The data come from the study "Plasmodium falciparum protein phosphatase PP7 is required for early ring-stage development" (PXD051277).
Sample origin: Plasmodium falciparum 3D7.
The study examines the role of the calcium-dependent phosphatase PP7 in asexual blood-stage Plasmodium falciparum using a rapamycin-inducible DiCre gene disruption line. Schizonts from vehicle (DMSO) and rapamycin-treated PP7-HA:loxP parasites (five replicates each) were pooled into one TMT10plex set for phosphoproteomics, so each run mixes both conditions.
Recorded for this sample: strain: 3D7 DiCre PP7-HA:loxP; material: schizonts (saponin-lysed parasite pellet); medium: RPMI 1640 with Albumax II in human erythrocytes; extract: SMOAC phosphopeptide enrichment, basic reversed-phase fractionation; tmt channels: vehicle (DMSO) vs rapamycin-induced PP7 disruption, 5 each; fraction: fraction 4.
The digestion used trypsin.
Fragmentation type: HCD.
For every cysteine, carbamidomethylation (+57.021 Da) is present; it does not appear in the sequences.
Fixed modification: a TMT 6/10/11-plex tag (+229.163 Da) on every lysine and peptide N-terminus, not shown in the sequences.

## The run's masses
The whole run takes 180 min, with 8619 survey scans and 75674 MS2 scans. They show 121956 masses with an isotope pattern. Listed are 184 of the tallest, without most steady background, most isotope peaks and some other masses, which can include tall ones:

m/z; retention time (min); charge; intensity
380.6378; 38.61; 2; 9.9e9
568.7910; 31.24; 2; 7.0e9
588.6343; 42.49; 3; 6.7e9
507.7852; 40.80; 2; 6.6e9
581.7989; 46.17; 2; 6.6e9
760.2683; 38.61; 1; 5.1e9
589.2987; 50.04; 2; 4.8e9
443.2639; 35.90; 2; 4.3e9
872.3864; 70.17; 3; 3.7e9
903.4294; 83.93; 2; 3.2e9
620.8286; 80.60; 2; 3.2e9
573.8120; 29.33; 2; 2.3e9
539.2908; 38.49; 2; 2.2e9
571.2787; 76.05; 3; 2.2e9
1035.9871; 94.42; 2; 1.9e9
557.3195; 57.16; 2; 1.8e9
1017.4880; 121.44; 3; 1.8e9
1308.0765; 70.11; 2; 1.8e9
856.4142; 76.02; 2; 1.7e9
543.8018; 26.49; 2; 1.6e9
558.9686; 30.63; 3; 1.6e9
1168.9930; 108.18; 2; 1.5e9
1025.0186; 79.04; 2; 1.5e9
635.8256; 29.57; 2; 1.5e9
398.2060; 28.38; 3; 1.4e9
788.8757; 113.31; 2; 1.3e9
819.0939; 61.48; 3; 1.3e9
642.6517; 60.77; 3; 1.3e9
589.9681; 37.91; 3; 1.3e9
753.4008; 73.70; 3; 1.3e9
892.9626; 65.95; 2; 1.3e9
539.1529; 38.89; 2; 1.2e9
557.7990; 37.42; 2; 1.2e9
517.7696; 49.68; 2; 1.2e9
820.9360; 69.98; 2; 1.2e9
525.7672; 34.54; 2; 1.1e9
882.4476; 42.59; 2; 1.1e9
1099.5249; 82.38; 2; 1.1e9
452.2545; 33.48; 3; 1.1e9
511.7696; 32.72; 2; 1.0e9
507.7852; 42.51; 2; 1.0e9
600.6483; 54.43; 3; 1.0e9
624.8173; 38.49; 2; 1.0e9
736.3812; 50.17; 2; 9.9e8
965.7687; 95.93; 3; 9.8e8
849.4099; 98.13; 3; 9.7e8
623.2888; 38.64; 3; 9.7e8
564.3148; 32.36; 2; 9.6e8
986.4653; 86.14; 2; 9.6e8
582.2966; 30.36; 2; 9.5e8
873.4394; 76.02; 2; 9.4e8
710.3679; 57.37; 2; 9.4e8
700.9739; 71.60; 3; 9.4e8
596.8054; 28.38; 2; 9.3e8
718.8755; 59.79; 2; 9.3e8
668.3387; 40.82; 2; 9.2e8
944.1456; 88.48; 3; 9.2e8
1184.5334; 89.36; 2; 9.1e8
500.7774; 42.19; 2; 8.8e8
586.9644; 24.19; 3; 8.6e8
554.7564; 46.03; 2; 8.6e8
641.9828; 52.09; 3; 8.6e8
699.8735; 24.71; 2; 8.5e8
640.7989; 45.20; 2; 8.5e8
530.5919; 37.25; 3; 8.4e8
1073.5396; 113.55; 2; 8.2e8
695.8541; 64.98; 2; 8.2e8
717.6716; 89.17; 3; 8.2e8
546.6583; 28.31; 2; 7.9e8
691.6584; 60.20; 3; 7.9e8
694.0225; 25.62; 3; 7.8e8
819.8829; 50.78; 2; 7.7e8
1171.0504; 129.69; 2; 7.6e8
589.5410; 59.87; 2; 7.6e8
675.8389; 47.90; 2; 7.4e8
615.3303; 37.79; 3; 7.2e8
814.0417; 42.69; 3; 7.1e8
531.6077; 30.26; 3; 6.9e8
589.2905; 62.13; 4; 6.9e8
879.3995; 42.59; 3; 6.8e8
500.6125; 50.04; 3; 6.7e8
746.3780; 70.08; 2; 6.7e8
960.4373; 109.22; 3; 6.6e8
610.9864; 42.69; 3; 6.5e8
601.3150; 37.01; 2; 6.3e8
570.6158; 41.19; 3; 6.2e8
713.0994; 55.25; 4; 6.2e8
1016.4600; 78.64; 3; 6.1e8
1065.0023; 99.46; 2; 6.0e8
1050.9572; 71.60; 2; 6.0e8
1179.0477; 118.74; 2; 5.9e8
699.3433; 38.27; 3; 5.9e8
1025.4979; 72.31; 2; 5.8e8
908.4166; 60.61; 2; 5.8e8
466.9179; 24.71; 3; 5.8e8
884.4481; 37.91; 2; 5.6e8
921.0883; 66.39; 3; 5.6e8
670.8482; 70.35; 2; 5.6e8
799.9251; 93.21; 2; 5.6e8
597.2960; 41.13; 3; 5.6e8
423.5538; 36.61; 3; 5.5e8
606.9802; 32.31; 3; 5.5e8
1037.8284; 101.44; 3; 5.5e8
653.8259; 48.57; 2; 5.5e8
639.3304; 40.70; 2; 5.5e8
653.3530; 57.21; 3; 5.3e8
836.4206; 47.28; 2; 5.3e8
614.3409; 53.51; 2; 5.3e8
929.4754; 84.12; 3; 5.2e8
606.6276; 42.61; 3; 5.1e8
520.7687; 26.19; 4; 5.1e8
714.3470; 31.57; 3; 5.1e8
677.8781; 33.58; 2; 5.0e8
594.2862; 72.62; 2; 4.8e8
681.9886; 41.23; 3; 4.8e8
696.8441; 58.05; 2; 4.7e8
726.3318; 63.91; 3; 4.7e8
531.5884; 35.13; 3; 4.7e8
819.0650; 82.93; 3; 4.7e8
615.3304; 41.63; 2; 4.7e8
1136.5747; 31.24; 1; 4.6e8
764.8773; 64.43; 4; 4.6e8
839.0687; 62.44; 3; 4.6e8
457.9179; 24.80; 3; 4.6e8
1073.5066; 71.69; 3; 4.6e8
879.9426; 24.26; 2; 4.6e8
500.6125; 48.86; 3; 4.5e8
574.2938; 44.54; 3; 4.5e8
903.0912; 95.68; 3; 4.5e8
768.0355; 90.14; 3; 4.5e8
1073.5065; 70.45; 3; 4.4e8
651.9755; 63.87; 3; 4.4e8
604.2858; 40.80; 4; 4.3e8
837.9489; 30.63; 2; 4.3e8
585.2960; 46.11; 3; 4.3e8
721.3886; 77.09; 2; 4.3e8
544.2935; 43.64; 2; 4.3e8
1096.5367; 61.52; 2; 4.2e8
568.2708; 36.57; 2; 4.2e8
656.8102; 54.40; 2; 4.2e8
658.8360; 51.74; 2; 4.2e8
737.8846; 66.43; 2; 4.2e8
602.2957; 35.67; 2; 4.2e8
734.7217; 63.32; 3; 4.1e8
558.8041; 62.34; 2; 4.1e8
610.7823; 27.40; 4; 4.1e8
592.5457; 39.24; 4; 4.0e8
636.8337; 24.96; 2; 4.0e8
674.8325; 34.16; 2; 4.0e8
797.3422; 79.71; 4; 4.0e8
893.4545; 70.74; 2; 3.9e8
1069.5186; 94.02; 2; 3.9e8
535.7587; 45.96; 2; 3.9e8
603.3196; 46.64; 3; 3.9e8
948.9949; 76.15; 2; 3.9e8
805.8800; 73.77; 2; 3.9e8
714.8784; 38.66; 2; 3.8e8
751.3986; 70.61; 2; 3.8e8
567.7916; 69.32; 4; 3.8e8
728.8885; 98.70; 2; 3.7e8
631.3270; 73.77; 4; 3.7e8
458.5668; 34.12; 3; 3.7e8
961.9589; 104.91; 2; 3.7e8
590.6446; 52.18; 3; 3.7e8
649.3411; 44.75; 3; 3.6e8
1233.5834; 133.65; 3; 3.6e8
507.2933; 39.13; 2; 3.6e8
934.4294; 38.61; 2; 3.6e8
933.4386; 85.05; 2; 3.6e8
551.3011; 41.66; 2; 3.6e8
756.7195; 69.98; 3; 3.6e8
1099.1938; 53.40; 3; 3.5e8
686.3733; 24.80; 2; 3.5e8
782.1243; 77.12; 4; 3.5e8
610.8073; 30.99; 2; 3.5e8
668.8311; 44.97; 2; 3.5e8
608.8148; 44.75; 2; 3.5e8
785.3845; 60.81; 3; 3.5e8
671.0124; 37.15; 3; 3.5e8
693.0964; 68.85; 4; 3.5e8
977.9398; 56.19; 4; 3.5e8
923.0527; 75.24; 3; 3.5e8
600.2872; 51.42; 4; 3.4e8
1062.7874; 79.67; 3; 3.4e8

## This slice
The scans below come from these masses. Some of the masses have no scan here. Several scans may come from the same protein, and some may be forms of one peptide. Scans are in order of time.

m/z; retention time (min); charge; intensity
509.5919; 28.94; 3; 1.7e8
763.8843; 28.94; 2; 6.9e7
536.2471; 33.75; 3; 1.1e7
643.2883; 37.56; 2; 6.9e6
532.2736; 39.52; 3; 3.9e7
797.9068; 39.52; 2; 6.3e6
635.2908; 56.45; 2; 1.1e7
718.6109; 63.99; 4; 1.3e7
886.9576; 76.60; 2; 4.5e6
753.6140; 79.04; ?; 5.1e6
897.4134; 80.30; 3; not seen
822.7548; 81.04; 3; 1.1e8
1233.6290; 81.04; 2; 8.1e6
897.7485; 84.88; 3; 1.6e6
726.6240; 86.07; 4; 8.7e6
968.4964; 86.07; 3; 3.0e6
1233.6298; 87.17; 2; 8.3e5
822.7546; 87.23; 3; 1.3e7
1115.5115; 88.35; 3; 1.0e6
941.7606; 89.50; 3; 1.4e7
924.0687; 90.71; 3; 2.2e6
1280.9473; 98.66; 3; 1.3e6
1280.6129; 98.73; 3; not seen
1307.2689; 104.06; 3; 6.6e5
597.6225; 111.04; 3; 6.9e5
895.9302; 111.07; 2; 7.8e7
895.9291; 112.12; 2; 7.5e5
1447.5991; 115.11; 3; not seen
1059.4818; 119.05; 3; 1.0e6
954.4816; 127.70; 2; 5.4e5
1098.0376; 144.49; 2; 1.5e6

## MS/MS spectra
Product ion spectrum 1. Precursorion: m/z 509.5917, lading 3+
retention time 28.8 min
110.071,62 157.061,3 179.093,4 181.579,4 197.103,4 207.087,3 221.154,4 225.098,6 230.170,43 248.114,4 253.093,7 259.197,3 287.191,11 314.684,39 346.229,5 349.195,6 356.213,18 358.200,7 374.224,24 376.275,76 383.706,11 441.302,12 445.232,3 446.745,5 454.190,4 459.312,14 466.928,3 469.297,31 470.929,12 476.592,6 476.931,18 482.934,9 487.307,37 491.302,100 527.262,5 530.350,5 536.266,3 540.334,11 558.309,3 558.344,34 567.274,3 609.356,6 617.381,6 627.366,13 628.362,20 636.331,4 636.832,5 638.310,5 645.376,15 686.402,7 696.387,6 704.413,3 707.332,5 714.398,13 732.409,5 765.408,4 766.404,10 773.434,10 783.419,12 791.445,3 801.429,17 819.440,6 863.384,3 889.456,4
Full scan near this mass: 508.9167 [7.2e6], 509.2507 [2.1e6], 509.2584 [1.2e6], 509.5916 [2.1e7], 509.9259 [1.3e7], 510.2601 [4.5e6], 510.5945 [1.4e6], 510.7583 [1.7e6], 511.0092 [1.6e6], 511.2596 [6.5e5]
Top candidate: GS(+79.97)IASSSHDK, probability 0.98
Marked peaks: 110.071 imm(H), 197.103 internal SH-CO, 207.087 internal SH-H2O, 225.098 internal SH, 230.170 intact tag, 253.093 internal HD, 259.197 a1, 287.191 b1, 314.684 y3 2+, 349.195 y4-H2O 2+, 356.213 b2-H3PO4, 358.200 y4 2+, 376.275 y1, 445.232 y6 2+, 454.190 b2, 469.297 b3-H3PO4, 476.931 p-H3PO4 3+, 491.302 y2, 527.262 b9-H3PO4 2+, 540.334 b4-H3PO4, 567.274 b3, 627.366 b5-H3PO4, 628.362 y3, 638.310 b4, 707.332 b5-H2O, 714.398 b6-H3PO4, 801.429 b7-H3PO4, 889.456 y6

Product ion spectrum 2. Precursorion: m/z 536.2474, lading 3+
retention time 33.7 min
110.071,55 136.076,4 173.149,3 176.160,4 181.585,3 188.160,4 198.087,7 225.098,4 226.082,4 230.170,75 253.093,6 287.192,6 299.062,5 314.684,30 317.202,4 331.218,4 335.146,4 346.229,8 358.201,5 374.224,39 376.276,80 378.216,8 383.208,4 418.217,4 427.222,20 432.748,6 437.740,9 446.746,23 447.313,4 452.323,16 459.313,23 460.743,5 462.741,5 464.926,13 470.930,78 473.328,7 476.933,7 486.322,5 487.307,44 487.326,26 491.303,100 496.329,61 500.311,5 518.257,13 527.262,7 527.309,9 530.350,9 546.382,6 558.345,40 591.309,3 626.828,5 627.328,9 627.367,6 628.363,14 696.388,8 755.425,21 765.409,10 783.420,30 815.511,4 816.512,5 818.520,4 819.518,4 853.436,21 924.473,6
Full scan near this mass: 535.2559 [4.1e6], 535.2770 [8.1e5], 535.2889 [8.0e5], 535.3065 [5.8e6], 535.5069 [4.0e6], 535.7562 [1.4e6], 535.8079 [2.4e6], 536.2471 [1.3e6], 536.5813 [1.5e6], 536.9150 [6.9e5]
Against scan 1, this peptide measures about 79.97 Da heavier. Shared peaks include scan 1's b1, y1, y2, y3, y3 2+ and y4 2+.
Top candidate: GSIAS(+79.97)S(+79.97)SHDK, probability 0.70; alternatively GSIASS(+79.97)S(+79.97)HDK, probability 0.20; alternatively GSIAS(+79.97)SS(+79.97)HDK, probability 0.10
Marked peaks for the leading candidate: 110.071 imm(H), 225.098 internal SH, 230.170 intact tag, 253.093 internal HD, 287.192 b1, 314.684 y3 2+, 346.229 a2, 358.201 y4 2+, 374.224 b2, 376.276 y1, 459.313 a3, 487.307 b3, 491.303 y2, 530.350 a4, 558.345 b4, 627.367 b5-H3PO4, 628.363 y3

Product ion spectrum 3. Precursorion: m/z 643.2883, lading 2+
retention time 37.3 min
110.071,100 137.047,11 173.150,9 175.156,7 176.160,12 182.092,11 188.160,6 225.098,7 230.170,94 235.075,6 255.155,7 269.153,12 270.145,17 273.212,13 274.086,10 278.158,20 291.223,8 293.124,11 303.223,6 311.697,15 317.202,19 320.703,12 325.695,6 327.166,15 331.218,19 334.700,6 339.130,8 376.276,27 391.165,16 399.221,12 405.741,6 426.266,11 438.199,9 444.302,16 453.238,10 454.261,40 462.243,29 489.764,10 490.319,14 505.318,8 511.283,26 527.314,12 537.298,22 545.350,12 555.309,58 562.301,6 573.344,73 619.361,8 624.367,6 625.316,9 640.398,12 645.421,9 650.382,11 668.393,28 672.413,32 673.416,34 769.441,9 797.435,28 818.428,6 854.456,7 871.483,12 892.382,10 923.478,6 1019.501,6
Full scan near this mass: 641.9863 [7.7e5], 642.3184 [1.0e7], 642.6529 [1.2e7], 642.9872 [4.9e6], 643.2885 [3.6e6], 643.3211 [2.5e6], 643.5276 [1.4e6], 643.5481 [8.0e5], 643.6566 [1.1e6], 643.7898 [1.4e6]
Top candidate: SHTIEGS(+79.97)M(+15.99)V, probability 0.99
Marked peaks: 110.071 imm(H), 230.170 intact tag, 317.202 b1, 325.695 b4-H2O 2+, 334.700 b4 2+, 391.165 y4-H3PO4, 399.221 b5 2+, 426.266 a2, 454.261 b2, 462.243 b7-H3PO4 2+, 527.314 a3, 537.298 b3-H2O, 555.309 b3, 640.398 a4, 650.382 b4-H2O, 668.393 b4, 769.441 a5, 797.435 b5, 854.456 b6, 923.478 b7-H3PO4

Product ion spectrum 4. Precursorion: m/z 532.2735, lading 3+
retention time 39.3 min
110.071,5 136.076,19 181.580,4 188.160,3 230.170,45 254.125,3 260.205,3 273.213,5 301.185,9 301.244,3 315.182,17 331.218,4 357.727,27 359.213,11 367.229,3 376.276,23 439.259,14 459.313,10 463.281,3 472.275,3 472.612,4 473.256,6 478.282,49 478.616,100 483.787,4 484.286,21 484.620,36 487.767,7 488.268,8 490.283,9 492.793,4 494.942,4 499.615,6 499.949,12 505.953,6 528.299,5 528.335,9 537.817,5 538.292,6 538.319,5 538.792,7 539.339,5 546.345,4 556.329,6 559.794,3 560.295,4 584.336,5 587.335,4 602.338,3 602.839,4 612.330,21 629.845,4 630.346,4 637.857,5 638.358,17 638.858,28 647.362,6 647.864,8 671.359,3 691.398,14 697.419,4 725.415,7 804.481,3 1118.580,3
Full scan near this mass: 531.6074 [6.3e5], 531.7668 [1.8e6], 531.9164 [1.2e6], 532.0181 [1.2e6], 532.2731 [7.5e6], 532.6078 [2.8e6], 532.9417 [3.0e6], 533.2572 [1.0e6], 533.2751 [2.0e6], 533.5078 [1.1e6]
Top candidate: ENRIYS(+79.97)M(+15.99)K, probability 0.90; alternatively ENRIY(+79.97)SM(+15.99)K, probability 0.10
Marked peaks for the leading candidate: 136.076 imm(Y), 230.170 intact tag, 315.182 b3 2+, 331.218 a1, 359.213 b1, 376.276 y1, 459.313 y2-CH4SO, 473.256 b2, 487.767 b6-H3PO4 2+, 488.268 b6-H3PO4 2+ iso1, 499.615 p-H3PO4 3+, 612.330 b3-NH3, 725.415 b4-NH3

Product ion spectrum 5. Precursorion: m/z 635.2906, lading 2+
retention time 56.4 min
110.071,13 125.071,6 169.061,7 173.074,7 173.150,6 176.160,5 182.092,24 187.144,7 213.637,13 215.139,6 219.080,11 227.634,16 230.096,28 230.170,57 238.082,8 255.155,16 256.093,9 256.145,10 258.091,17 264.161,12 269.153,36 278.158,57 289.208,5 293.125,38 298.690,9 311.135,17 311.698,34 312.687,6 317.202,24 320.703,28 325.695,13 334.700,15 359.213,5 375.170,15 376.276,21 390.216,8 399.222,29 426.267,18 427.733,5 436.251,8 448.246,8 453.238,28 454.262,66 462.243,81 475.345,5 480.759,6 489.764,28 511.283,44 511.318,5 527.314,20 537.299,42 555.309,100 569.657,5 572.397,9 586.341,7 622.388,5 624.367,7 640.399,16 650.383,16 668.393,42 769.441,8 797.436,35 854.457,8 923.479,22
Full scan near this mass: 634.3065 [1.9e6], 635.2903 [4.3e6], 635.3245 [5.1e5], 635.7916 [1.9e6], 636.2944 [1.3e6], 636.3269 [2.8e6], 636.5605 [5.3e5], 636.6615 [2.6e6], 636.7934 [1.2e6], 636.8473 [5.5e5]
Compared with scan 3, the neutral mass is about 16.00 Da lighter. Shared peaks include scan 3's b1, b2, b3, b4, b4 2+, b5, b5 2+ and b6.
Top candidate: SHTIEGS(+79.97)MV, probability 0.99
Marked peaks: 110.071 imm(H), 187.144 internal TI-CO, 215.139 internal TI, 230.170 intact tag, 289.208 a1, 317.202 b1, 325.695 b4-H2O 2+, 334.700 b4 2+, 375.170 y4-H3PO4, 390.216 b5-H2O 2+, 399.222 b5 2+, 426.267 a2, 427.733 b6 2+, 436.251 b2-H2O, 454.262 b2, 462.243 b7-H3PO4 2+, 527.314 a3, 537.299 b3-H2O, 555.309 b3, 640.399 a4, 650.383 b4-H2O, 668.393 b4, 769.441 a5, 797.436 b5, 854.457 b6, 923.479 b7-H3PO4

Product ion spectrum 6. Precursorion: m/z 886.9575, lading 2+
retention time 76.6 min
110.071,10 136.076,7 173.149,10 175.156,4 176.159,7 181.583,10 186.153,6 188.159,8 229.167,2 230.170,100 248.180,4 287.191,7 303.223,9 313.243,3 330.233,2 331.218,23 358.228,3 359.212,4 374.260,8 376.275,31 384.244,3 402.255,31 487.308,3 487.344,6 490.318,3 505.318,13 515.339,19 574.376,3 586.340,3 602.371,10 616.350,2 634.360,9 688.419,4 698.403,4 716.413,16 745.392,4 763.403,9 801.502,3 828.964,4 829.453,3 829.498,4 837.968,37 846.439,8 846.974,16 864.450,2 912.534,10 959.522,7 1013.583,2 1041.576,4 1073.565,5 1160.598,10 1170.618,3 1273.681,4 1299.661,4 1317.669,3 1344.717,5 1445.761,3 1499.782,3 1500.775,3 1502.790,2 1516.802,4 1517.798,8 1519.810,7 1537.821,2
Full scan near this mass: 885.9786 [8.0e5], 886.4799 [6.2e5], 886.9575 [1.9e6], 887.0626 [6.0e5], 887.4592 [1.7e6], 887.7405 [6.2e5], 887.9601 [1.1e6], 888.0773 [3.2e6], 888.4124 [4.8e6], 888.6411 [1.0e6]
Top candidate: TALSNLT(+79.97)EEEK, probability 0.99
Marked peaks: 230.170 intact tag, 303.223 a1, 331.218 b1, 374.260 a2, 376.275 y1, 384.244 b2-H2O, 402.255 b2, 487.308 y2-H2O, 487.344 a3, 505.318 y2, 515.339 b3, 574.376 a4, 602.371 b4, 616.350 y3-H2O, 634.360 y3, 688.419 a5, 698.403 b5-H2O, 716.413 b5, 745.392 y4-H2O, 763.403 y4, 801.502 a6, 829.498 b6, 837.968 p-H3PO4 2+, 846.439 y5-H3PO4, 912.534 b7-H3PO4, 959.522 y6-H3PO4, 1041.576 b8-H3PO4, 1073.565 y7-H3PO4, 1160.598 y8-H3PO4, 1170.618 b9-H3PO4, 1273.681 y9-H3PO4, 1299.661 b10-H3PO4, 1344.717 y10-H3PO4

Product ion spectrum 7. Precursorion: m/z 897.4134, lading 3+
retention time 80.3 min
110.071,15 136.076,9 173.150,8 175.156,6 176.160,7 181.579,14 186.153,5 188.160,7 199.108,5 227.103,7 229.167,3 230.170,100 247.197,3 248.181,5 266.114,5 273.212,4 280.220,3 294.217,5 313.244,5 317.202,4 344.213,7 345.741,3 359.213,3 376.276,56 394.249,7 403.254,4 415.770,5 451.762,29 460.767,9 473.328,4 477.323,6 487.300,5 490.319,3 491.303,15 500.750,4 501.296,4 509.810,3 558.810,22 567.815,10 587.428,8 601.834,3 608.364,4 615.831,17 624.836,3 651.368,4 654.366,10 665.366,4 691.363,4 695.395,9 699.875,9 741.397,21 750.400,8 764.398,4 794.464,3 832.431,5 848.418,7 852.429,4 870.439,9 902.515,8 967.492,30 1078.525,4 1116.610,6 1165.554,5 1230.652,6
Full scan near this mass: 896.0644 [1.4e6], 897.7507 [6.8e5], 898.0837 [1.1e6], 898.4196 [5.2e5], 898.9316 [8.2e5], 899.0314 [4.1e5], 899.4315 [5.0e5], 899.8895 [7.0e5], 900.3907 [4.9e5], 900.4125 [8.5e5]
Top candidate: KMS(+79.97)DVDNVS(+79.97)EPESYDK, probability 0.99
Marked peaks: 136.076 imm(Y), 199.108 internal EP-CO, 227.103 internal EP, 230.170 intact tag, 294.217 b1 2+, 376.276 y1, 394.249 b3-H3PO4 2+, 451.762 b4-H3PO4 2+, 491.303 y2, 500.750 b4 2+, 501.296 b5-H3PO4 2+, 558.810 b6-H3PO4 2+, 587.428 b1, 615.831 b7-H3PO4 2+, 654.366 y3, 665.366 b8-H3PO4 2+, 741.397 y4, 852.429 y5-H2O, 870.439 y5, 902.515 b4-H3PO4, 967.492 y6, 1078.525 y7-H2O, 1116.610 b6-H3PO4, 1165.554 y8-H3PO4, 1230.652 b7-H3PO4

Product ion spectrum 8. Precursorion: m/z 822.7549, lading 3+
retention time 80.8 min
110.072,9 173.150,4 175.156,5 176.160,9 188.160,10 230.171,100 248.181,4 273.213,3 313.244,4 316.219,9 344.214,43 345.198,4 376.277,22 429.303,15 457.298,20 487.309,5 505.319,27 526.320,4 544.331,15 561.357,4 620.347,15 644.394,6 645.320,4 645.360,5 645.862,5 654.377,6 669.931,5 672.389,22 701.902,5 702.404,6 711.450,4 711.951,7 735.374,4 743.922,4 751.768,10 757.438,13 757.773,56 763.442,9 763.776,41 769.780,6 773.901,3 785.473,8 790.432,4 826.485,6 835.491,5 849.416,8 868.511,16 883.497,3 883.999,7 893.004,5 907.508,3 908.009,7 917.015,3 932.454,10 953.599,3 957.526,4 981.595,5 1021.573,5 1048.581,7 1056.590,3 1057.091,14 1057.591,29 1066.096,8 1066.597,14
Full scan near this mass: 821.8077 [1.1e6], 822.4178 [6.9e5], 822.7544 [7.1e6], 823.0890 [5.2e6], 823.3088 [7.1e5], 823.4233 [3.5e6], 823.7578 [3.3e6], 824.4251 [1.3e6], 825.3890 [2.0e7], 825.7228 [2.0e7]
Top candidate: NISQIT(+79.97)IKT(+79.97)NDDEK, probability 0.99
Marked peaks: 230.171 intact tag, 316.219 a1, 344.214 b1, 376.277 y1, 429.303 a2, 457.298 b2, 487.309 y2-H2O, 505.319 y2, 526.320 b3-H2O, 544.331 b3, 620.347 y3, 644.394 a4, 645.360 y7-H3PO4 2+, 645.862 y7-H3PO4 2+ iso1, 654.377 b4-H2O, 669.931 b8-H3PO4 2+, 672.389 b4, 701.902 y8-H3PO4 2+, 702.404 y8-H3PO4 2+ iso1, 735.374 y4, 785.473 b5, 849.416 y5, 868.511 b6-H3PO4, 932.454 y6-H3PO4, 981.595 b7-H3PO4

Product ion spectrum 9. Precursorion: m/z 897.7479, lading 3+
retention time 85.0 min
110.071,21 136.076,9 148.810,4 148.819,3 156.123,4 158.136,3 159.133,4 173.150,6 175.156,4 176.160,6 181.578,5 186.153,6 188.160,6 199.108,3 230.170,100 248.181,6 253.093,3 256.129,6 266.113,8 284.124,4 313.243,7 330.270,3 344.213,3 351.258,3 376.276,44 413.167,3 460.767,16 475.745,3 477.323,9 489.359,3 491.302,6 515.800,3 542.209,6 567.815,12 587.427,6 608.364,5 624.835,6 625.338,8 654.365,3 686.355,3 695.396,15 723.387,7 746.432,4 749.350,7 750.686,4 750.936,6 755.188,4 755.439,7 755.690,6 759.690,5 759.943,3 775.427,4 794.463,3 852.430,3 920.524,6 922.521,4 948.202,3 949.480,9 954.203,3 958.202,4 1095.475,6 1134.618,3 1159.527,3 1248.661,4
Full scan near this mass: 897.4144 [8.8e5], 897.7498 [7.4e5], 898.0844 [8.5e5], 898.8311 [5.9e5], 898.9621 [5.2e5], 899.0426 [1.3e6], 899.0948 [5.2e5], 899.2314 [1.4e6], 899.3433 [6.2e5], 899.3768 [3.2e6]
Top candidate: KMSDVDNVS(+79.97)EPES(+79.97)YDK via the M+1 peak, probability 0.99
Marked peaks: 136.076 imm(Y), 230.170 intact tag, 376.276 y1, 460.767 b4 2+, 491.302 y2, 567.815 b6 2+, 587.427 b1, 624.835 b7 2+, 625.338 b7 2+ iso1, 654.365 y3, 723.387 y4-H3PO4, 749.350 b9-NH3 2+, 852.430 y5-H3PO4, 920.524 b4, 949.480 y6-H3PO4, 1134.618 b6, 1248.661 b7

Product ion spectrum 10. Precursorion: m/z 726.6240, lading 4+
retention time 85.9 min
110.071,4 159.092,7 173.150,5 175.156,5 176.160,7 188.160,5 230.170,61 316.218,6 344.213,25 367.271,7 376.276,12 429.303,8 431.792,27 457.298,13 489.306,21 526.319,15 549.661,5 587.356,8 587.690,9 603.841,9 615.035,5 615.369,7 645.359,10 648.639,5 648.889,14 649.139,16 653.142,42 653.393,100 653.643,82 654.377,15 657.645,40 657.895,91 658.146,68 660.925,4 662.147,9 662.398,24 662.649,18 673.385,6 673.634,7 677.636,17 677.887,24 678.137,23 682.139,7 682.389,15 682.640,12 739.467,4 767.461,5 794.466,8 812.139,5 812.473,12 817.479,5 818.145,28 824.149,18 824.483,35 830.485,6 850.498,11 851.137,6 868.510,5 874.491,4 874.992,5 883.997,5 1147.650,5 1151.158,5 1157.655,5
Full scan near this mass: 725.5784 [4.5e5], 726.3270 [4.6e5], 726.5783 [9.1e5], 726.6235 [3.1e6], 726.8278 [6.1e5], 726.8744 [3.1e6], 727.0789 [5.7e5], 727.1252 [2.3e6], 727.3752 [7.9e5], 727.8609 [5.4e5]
Against scan 8, this peptide measures about 437.22 Da heavier. The peaks in common include scan 8's b1, b2 and y1.
Top candidate: NIS(+79.97)QIT(+79.97)IKT(+79.97)NDDEKK, probability 0.98
Marked peaks: 230.170 intact tag, 316.218 a1, 344.213 b1, 367.271 y2 2+, 376.276 y1, 429.303 a2, 431.792 y3 2+, 457.298 b2, 489.306 y4 2+, 526.319 b3-H3PO4, 603.841 y6 2+, 645.359 y7-H3PO4 2+, 654.377 b4-H3PO4, 767.461 b5-H3PO4

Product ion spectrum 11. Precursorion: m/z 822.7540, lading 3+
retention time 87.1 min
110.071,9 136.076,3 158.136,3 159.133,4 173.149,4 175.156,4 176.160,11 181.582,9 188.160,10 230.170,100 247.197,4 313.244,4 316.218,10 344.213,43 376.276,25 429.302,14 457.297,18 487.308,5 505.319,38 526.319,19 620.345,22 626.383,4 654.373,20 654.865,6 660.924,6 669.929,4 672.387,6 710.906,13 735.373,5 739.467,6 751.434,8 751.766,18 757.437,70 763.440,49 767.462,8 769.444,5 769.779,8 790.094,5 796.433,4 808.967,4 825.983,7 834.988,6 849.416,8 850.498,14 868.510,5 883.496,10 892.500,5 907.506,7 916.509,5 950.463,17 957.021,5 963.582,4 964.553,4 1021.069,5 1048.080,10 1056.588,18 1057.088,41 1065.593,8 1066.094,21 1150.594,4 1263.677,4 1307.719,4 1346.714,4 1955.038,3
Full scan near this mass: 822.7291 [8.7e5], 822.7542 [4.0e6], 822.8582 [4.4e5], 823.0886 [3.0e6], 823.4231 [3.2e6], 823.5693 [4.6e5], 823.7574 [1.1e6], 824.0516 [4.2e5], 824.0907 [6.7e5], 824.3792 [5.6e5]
Same precursor as scan 8, but 6 min later. A modification may sit on another residue here, which would move the fragments between the two sites. Recurring here: scan 8's b1, b2, y1, y2, y3, y4 and y5.
Top candidate: NIS(+79.97)QIT(+79.97)IKTNDDEK, probability 0.90; alternatively NIS(+79.97)QITIKT(+79.97)NDDEK, probability 0.10
Marked peaks for the leading candidate: 230.170 intact tag, 316.218 a1, 344.213 b1, 376.276 y1, 429.302 a2, 457.297 b2, 487.308 y2-H2O, 505.319 y2, 526.319 b3-H3PO4, 620.345 y3, 710.906 y8 2+, 735.373 y4, 767.462 b5-H3PO4, 790.094 p-H3PO4 3+, 808.967 y10-H3PO4 2+, 849.416 y5, 950.463 y6, 1307.719 y7

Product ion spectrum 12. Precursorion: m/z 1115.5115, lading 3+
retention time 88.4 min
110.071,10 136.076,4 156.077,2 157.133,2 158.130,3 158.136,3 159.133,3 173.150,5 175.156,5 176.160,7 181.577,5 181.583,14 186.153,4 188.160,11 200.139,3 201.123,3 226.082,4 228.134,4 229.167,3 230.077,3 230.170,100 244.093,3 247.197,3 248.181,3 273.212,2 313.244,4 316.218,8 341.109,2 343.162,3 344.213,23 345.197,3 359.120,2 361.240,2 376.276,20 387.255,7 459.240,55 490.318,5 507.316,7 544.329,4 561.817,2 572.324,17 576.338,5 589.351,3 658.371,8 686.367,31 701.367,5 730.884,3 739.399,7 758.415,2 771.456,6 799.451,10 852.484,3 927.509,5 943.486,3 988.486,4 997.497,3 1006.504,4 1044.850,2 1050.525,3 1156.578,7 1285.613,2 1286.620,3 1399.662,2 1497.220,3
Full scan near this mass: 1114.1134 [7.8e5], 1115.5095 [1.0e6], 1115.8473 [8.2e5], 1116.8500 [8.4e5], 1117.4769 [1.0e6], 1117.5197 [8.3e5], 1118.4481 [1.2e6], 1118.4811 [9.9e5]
Top candidate: NDLNIQNDENICS(+79.97)RENRIYS(+79.97)MK, probability 0.99
Marked peaks: 136.076 imm(Y), 200.139 internal LN-CO, 226.082 internal EN-H2O, 228.134 internal LN, 230.077 internal ND, 230.170 intact tag, 244.093 internal EN, 316.218 a1, 341.109 internal NDE-H2O, 343.162 internal DLN, 344.213 b1, 359.120 internal NDE, 376.276 y1, 459.240 b2, 507.316 y2, 544.329 a3, 561.817 y7-H3PO4 2+, 572.324 b3, 576.338 y3-H3PO4, 658.371 a4, 686.367 b4, 739.399 y4-H3PO4, 771.456 a5, 799.451 b5, 852.484 y5-H3PO4, 927.509 b6, 1156.578 b8, 1285.613 b9, 1286.620 b9 iso1, 1399.662 b10

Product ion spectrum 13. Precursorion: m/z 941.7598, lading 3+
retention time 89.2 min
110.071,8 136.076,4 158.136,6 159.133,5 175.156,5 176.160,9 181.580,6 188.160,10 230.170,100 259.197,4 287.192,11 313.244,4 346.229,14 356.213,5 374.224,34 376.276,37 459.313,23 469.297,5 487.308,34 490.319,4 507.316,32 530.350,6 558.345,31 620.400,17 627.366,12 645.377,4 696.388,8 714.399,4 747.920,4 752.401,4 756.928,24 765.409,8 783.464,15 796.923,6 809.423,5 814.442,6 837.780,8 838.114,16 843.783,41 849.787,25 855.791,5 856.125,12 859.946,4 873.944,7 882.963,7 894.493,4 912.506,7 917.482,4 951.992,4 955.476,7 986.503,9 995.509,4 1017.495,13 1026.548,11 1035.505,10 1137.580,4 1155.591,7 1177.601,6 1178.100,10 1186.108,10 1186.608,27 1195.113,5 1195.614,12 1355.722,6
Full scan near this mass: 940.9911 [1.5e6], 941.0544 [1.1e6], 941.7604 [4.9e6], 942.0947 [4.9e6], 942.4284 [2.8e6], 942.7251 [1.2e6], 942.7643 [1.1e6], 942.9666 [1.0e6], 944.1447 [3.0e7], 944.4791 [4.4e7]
Top candidate: GSIAS(+79.97)S(+79.97)S(+79.97)HDKENEYIMK, probability 0.35
Marked peaks: 110.071 imm(H), 136.076 imm(Y), 230.170 intact tag, 259.197 a1, 287.192 b1, 346.229 a2, 356.213 b2-H2O, 374.224 b2, 376.276 y1, 459.313 a3, 469.297 b3-H2O, 487.308 b3, 507.316 y2, 530.350 a4, 558.345 b4, 620.400 y3, 627.366 b5-H3PO4, 747.920 y8-H2O 2+, 756.928 y8 2+, 783.464 y4, 814.442 y9 2+, 882.963 y10 2+, 894.493 y5-H2O, 912.506 y5, 917.482 y11-H3PO4 2+, 1026.548 y6, 1137.580 y7-H2O, 1155.591 y7

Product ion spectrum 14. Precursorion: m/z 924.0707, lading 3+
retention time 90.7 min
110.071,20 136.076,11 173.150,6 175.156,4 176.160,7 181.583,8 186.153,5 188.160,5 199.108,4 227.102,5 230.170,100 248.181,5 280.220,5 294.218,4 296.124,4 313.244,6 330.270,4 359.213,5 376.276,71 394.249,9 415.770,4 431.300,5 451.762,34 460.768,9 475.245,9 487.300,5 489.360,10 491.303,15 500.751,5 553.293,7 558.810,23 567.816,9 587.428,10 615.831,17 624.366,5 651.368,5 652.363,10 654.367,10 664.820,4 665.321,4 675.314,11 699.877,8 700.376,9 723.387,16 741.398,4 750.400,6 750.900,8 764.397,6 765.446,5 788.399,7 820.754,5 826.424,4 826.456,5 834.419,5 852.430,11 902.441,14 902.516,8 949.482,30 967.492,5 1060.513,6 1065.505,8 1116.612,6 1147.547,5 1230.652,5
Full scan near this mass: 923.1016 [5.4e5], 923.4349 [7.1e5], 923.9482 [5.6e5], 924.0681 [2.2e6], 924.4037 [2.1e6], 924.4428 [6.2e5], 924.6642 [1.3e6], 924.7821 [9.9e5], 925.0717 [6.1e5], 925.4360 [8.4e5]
Top candidate: unassigned

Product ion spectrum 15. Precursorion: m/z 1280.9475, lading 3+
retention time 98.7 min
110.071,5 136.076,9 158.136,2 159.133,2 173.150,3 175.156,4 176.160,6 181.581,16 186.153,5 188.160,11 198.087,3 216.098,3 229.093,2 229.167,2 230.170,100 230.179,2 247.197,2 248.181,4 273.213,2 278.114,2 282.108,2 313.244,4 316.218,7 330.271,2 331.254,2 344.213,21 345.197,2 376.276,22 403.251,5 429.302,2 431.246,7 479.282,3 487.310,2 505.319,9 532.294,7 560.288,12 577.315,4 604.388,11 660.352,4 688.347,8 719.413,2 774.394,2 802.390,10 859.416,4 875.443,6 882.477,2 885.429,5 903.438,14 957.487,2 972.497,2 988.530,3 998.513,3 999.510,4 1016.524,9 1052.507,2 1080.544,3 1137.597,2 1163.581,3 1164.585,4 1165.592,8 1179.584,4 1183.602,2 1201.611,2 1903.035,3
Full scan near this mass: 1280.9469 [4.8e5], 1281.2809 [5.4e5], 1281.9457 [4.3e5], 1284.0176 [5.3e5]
Top candidate: NSEQNTIYNNS(+79.97)SITNTIKTS(+79.97)EYDVEK via the M+1 peak, probability 0.20; alternatively NSEQNTIYNNSS(+79.97)ITNTIKTS(+79.97)EYDVEK via the M+1 peak, probability 0.15; alternatively NSEQNTIYNNSSITNTIKT(+79.97)S(+79.97)EYDVEK via the M+1 peak, probability 0.15; alternatively NSEQNTIYNNSSITNT(+79.97)IKTS(+79.97)EYDVEK via the M+1 peak, probability 0.10
Marked peaks for the leading candidate: 136.076 imm(Y), 198.087 internal NT-H2O, 216.098 internal NT, 229.093 internal NN, 230.170 intact tag, 278.114 internal YN, 316.218 a1, 344.213 b1, 376.276 y1, 403.251 a2, 431.246 b2, 487.310 y2-H2O, 505.319 y2, 532.294 a3, 560.288 b3, 604.388 y3, 660.352 a4, 688.347 b4, 719.413 y4, 774.394 a5, 802.390 b5, 875.443 a6, 882.477 y5, 885.429 b6-H2O, 903.438 b6, 988.530 a7, 998.513 b7-H2O, 999.510 b7-H2O iso1, 1016.524 b7, 1080.544 y7-H3PO4, 1179.584 b8

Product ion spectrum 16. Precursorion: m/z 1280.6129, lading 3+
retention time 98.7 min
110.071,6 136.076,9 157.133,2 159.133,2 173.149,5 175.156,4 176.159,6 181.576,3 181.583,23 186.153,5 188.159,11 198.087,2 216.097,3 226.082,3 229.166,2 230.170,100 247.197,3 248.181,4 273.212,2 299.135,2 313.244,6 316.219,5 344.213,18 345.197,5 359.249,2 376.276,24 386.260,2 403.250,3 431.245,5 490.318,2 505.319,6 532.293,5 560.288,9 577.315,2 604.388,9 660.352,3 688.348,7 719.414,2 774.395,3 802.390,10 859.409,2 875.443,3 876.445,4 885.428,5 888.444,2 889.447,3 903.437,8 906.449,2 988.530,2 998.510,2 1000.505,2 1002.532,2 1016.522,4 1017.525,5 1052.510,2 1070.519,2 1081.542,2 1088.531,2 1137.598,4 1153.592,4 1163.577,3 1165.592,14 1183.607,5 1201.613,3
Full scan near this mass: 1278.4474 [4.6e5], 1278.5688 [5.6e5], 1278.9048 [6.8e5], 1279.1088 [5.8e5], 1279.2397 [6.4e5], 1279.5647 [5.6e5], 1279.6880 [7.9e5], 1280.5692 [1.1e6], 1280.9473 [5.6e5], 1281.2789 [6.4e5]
Top candidate: unassigned

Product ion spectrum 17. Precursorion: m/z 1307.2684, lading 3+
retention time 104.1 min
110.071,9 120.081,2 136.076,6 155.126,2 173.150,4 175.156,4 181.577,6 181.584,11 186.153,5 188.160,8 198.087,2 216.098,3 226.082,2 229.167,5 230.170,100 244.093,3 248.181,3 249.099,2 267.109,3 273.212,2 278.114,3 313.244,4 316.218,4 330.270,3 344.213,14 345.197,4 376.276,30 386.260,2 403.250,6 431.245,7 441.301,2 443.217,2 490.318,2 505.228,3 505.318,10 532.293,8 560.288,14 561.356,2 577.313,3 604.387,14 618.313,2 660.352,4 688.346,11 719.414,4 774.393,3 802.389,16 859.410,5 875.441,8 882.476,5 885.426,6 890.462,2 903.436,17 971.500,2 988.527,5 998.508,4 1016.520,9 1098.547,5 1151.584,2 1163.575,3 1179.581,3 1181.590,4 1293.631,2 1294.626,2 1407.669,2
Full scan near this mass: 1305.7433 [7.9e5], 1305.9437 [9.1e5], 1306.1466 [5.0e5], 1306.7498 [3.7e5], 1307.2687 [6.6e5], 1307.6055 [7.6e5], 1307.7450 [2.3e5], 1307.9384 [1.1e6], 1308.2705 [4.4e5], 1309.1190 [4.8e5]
Top candidate: NSEQNTIYNNS(+79.97)S(+79.97)ITNTIKT(+79.97)SEYDVEK, probability 0.20; alternatively NSEQNTIYNNS(+79.97)SITNT(+79.97)IKT(+79.97)SEYDVEK, probability 0.10; alternatively NSEQNTIYNNSS(+79.97)ITNT(+79.97)IKT(+79.97)SEYDVEK, probability 0.10; alternatively NSEQNTIYNNS(+79.97)SIT(+79.97)NTIKT(+79.97)SEYDVEK, probability 0.10
Marked peaks for the leading candidate: 136.076 imm(Y), 198.087 internal NT-H2O, 216.098 internal NT, 230.170 intact tag, 278.114 internal YN, 316.218 a1, 344.213 b1, 376.276 y1, 403.250 a2, 431.245 b2, 505.318 y2, 532.293 a3, 560.288 b3, 604.387 y3, 660.352 a4, 688.346 b4, 719.414 y4, 774.393 a5, 802.389 b5, 875.441 a6, 882.476 y5, 885.426 b6-H2O, 903.436 b6, 988.527 a7, 998.508 b7-H2O, 1016.520 b7, 1098.547 y7, 1151.584 a8, 1179.581 b8, 1181.590 y8-H3PO4, 1293.631 b9, 1294.626 b9 iso1, 1407.669 b10

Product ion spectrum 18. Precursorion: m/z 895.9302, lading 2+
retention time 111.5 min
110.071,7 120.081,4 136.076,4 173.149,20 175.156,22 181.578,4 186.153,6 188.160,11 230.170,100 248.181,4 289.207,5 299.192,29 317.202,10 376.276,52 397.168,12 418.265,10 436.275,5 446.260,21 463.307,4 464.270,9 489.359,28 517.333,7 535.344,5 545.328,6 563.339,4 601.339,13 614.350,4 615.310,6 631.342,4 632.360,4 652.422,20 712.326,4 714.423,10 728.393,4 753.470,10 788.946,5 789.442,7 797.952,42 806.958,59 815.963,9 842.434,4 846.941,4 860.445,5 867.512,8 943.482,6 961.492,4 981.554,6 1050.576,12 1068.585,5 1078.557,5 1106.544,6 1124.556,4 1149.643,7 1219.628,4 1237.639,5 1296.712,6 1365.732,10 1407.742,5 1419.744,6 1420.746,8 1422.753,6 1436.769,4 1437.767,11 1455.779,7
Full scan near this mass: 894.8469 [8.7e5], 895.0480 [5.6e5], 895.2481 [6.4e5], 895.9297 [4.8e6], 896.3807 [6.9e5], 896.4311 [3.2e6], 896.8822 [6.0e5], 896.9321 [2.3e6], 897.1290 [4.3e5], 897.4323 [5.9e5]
Top candidate: S(+79.97)FVS(+79.97)NNTYLK, probability 0.98
Marked peaks: 120.081 imm(F), 136.076 imm(Y), 230.170 intact tag, 376.276 y1, 397.168 b1, 446.260 b2-H3PO4, 489.359 y2, 545.328 b3-H3PO4, 615.310 a3, 652.422 y3, 712.326 b4-H3PO4, 753.470 y4, 846.941 p-H3PO4 2+, 867.512 y5, 981.554 y6, 1050.576 y7-H3PO4, 1149.643 y8-H3PO4, 1296.712 y9-H3PO4

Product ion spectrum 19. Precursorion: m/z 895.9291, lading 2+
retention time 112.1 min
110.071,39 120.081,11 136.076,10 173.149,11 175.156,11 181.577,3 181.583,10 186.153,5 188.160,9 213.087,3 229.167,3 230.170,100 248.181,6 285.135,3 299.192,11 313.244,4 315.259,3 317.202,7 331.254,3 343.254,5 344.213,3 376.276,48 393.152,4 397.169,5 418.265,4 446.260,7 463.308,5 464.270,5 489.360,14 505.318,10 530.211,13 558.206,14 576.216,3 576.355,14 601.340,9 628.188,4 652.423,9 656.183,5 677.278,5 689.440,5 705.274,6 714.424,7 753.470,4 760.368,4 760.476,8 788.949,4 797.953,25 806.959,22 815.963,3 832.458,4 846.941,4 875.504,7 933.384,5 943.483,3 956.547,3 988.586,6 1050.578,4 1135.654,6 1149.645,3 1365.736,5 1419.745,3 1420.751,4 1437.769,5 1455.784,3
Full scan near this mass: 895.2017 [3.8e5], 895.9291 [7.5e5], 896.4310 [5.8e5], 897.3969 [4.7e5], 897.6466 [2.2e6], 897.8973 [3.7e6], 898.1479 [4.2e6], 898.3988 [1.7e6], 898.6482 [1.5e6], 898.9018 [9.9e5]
Same precursor as scan 18. Recurring here: that scan's b1, y1, y2, y3 and y4.
Top candidate: S(+79.97)FVS(+79.97)NNTYLK, probability 0.95
Marked peaks: 120.081 imm(F), 136.076 imm(Y), 230.170 intact tag, 376.276 y1, 397.169 b1, 446.260 b2-H3PO4, 489.360 y2, 652.423 y3, 753.470 y4, 846.941 p-H3PO4 2+, 1050.578 y7-H3PO4, 1149.645 y8-H3PO4

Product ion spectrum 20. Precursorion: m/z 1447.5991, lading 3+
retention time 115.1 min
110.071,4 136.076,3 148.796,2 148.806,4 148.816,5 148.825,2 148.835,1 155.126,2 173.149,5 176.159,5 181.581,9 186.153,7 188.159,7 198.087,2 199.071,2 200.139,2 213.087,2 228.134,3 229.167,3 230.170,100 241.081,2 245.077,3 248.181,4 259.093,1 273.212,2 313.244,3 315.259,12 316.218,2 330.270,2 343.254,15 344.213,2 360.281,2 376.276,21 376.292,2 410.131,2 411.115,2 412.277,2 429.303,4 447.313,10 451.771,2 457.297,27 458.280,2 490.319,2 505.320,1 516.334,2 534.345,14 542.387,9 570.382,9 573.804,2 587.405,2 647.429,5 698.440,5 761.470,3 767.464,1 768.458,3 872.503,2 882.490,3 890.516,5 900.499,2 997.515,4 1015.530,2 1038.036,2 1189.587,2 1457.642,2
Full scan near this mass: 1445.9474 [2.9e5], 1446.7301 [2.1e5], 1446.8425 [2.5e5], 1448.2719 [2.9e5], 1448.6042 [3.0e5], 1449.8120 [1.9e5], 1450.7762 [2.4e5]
Top candidate: INIQSDDEEEDEDDDEKLS(+79.97)T(+79.97)DDS(+79.97)DENISAK, probability 0.70
Marked peaks: 200.139 internal NI-CO, 228.134 internal NI, 230.170 intact tag, 241.081 internal EE-H2O, 245.077 internal DE, 259.093 internal EE, 315.259 a1, 343.254 b1, 376.276 y1, 429.303 a2, 447.313 y2, 457.297 b2, 516.334 y3-H2O, 534.345 y3, 542.387 a3, 570.382 b3, 647.429 y4, 698.440 b4, 761.470 y5, 767.464 b5-H2O, 872.503 y6-H2O, 882.490 b6-H2O, 890.516 y6, 900.499 b6, 997.515 b7-H2O, 1015.530 b7, 1189.587 y9-H3PO4

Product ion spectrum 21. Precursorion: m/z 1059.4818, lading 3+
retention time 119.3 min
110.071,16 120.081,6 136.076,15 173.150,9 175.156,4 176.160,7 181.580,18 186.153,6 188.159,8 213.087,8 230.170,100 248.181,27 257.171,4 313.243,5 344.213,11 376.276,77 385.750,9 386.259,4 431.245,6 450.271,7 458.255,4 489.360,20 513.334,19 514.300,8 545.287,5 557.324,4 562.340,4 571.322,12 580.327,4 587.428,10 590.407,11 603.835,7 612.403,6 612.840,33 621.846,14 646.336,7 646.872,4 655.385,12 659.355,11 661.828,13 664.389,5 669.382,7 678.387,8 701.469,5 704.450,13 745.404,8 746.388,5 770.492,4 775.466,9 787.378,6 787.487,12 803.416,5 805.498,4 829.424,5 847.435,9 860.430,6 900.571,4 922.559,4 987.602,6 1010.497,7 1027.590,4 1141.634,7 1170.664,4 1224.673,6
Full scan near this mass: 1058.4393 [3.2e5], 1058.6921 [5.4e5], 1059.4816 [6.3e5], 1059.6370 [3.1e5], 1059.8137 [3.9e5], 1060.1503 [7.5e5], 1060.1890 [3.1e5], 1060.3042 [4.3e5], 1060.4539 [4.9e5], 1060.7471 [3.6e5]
Top candidate: KNS(+79.97)EQNTIY(+79.97)NNS(+79.97)SIT(+79.97)NTIK, probability 0.60; alternatively KNS(+79.97)EQNTIY(+79.97)NNS(+79.97)S(+79.97)ITNTIK, probability 0.20; alternatively KNS(+79.97)EQNT(+79.97)IYNNS(+79.97)SIT(+79.97)NTIK, probability 0.05; alternatively KNS(+79.97)EQNTIYNNS(+79.97)S(+79.97)IT(+79.97)NTIK, probability 0.05
Marked peaks for the leading candidate: 136.076 imm(Y), 230.170 intact tag, 344.213 y4-NH3 2+, 376.276 y1, 385.750 b3-H3PO4 2+, 450.271 b4-H3PO4 2+, 489.360 y2, 514.300 b5-H3PO4 2+, 571.322 b6-H3PO4 2+, 587.428 b1, 590.407 y3, 621.846 b7-H3PO4 2+, 661.828 b7-H2O 2+, 678.387 b8-H3PO4 2+, 701.469 b2, 704.450 y4, 770.492 b3-H3PO4, 787.487 y5-H3PO4, 900.571 y6-H3PO4, 987.602 y7-H3PO4, 1027.590 b5-H3PO4, 1141.634 b6-H3PO4

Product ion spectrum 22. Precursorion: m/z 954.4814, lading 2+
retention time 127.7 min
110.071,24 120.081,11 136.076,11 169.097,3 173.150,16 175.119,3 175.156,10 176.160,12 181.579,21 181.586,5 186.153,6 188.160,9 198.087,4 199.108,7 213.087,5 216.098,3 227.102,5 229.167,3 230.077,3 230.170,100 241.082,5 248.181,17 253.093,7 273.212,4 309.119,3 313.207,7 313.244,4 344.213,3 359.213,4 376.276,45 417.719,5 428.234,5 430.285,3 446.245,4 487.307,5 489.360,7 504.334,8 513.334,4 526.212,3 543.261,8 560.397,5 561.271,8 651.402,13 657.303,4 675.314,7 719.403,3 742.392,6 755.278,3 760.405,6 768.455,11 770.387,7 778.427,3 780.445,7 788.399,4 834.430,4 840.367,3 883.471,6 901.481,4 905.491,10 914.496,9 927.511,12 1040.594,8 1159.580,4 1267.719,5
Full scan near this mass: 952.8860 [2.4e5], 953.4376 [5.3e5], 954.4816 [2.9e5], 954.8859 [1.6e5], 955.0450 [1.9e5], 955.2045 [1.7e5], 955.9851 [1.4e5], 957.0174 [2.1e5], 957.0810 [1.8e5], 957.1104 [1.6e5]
Top candidate: T(+79.97)DDNIIFEFQK, probability 0.99
Marked peaks: 120.081 imm(F), 230.170 intact tag, 376.276 y1, 428.234 b2-H3PO4, 487.307 y2-NH3, 504.334 y2, 526.212 b2, 543.261 b3-H3PO4, 651.402 y3, 657.303 b4-H3PO4, 755.278 b4, 770.387 b5-H3PO4, 780.445 y4, 883.471 b6-H3PO4, 905.491 p-H3PO4 2+, 927.511 y5, 1040.594 y6, 1159.580 b8-H3PO4, 1267.719 y8

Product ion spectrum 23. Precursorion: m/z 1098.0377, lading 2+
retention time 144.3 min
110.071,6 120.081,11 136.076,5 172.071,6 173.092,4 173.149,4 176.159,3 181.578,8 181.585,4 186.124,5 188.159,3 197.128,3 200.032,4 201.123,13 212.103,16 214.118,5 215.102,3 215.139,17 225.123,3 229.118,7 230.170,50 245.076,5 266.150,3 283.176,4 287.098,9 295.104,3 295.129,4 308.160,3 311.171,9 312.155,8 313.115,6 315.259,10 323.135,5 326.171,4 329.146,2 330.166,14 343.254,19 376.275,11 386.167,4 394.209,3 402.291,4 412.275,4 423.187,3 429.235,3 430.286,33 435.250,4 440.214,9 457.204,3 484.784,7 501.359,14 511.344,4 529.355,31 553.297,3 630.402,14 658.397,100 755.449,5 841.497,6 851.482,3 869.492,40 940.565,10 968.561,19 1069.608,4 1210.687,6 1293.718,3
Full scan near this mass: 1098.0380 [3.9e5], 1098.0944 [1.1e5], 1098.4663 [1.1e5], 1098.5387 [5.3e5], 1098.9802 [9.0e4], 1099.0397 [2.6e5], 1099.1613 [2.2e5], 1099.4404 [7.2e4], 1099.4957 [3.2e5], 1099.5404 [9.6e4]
Top candidate: LSVEPNVELTADGNVDLT(+79.97), probability 0.99
Marked peaks: 172.071 internal GN, 173.092 internal TA, 186.124 internal NV-CO, 200.032 y1, 201.123 internal VE-CO, 212.103 internal PN, 214.118 internal NV, 215.102 internal VD, 215.139 y2-H3PO4, 229.118 internal VE, 230.170 intact tag, 287.098 internal DGN, 295.104 y2-H2O, 308.160 internal VEP-H2O, 311.171 internal PNV, 313.115 y2, 315.259 a1, 326.171 internal VEP, 329.146 internal NVD, 330.166 y3-H3PO4, 343.254 b1, 386.167 internal DGNV, 402.291 a2, 412.275 b2-H2O, 429.235 y4-H3PO4, 430.286 b2, 440.214 internal VEPN, 501.359 a3, 511.344 b3-H2O, 529.355 b3, 553.297 internal PNVEL, 630.402 a4, 658.397 b4, 755.449 b5, 841.497 a6, 851.482 b6-H2O, 869.492 b6, 940.565 a7, 968.561 b7, 1210.687 b9, 1293.718 b10-H2O

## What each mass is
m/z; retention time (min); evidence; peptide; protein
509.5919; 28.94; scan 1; GS(+79.97)IASSSHDK; CCAAT-box DNA binding protein subunit B (C6KT20)
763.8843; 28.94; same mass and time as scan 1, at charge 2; GS(+79.97)IASSSHDK; CCAAT-box DNA binding protein subunit B (C6KT20)
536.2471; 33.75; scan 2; GSIAS(+79.97)S(+79.97)SHDK (site uncertain); CCAAT-box DNA binding protein subunit B (C6KT20)
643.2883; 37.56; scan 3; SHTIEGS(+79.97)M(+15.99)V; CCAAT-box DNA binding protein subunit B (C6KT20)
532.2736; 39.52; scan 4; ENRIYS(+79.97)M(+15.99)K (site uncertain); CCAAT-box DNA binding protein subunit B (C6KT20)
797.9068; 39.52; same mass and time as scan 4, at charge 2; ENRIYS(+79.97)M(+15.99)K (site uncertain); CCAAT-box DNA binding protein subunit B (C6KT20)
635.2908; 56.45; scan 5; SHTIEGS(+79.97)MV; CCAAT-box DNA binding protein subunit B (C6KT20)
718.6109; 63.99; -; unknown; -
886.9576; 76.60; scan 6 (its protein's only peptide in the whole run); TALSNLT(+79.97)EEEK; Uncharacterized protein (Q8IBY3) (rests on one peptide)
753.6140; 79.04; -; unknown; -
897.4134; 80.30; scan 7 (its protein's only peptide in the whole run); KMS(+79.97)DVDNVS(+79.97)EPESYDK; ATP-dependent RNA helicase DRS1, putative (A0A144A382) (rests on one peptide)
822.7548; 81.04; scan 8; NISQIT(+79.97)IKT(+79.97)NDDEK; CCAAT-box DNA binding protein subunit B (C6KT20)
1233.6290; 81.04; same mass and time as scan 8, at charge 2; NISQIT(+79.97)IKT(+79.97)NDDEK; CCAAT-box DNA binding protein subunit B (C6KT20)
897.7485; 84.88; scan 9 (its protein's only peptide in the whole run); KMSDVDNVS(+79.97)EPES(+79.97)YDK via the M+1 peak; ATP-dependent RNA helicase DRS1, putative (A0A144A382) (rests on one peptide)
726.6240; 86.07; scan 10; NIS(+79.97)QIT(+79.97)IKT(+79.97)NDDEKK; CCAAT-box DNA binding protein subunit B (C6KT20)
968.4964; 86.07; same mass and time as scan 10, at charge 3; NIS(+79.97)QIT(+79.97)IKT(+79.97)NDDEKK; CCAAT-box DNA binding protein subunit B (C6KT20)
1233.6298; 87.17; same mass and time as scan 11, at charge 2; NIS(+79.97)QIT(+79.97)IKTNDDEK (site uncertain); CCAAT-box DNA binding protein subunit B (C6KT20)
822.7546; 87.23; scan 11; NIS(+79.97)QIT(+79.97)IKTNDDEK (site uncertain); CCAAT-box DNA binding protein subunit B (C6KT20)
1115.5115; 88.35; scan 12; NDLNIQNDENICS(+79.97)RENRIYS(+79.97)MK; CCAAT-box DNA binding protein subunit B (C6KT20)
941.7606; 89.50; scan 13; GSIAS(+79.97)S(+79.97)S(+79.97)HDKENEYIMK (only a guess); CCAAT-box DNA binding protein subunit B (C6KT20), if the peptide is right
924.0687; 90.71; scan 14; unknown; -
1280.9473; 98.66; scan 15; NSEQNTIYNNS(+79.97)SITNTIKTS(+79.97)EYDVEK via the M+1 peak (only a guess); CCAAT-box DNA binding protein subunit B (C6KT20), if the peptide is right
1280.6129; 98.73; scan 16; unknown; -
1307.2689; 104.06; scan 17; NSEQNTIYNNS(+79.97)S(+79.97)ITNTIKT(+79.97)SEYDVEK (only a guess); CCAAT-box DNA binding protein subunit B (C6KT20), if the peptide is right
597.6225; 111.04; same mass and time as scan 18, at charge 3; S(+79.97)FVS(+79.97)NNTYLK; CCAAT-box DNA binding protein subunit B (C6KT20)
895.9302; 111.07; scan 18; S(+79.97)FVS(+79.97)NNTYLK; CCAAT-box DNA binding protein subunit B (C6KT20)
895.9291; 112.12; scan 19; S(+79.97)FVS(+79.97)NNTYLK; CCAAT-box DNA binding protein subunit B (C6KT20)
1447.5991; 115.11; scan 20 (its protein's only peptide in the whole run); INIQSDDEEEDEDDDEKLS(+79.97)T(+79.97)DDS(+79.97)DENISAK (uncertain); Acylated pleckstrin-homology domain-containing protein, putative (Q8I1U2), if the peptide is right (rests on one peptide)
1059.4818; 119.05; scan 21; KNS(+79.97)EQNTIY(+79.97)NNS(+79.97)SIT(+79.97)NTIK (site uncertain); CCAAT-box DNA binding protein subunit B (C6KT20)
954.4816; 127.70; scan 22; T(+79.97)DDNIIFEFQK; CCAAT-box DNA binding protein subunit B (C6KT20)
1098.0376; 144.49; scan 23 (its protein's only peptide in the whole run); LSVEPNVELTADGNVDLT(+79.97); Alpha-soluble NSF attachment protein, putative (Q8I0X0) (rests on one peptide)

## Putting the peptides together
- Scans 1, 2, 3, 4, 5, 8, 10, 11, 12, 18, 19, 21 and 22: 9 peptides of CCAAT-box DNA binding protein subunit B (PF3D7_0618000, C6KT20). These scans cover residues 294-303, 372-390, 399-431, 442-456, 476-485 and 787-795 of its 795 residues. Scans 13, 15 and 17 may belong here too.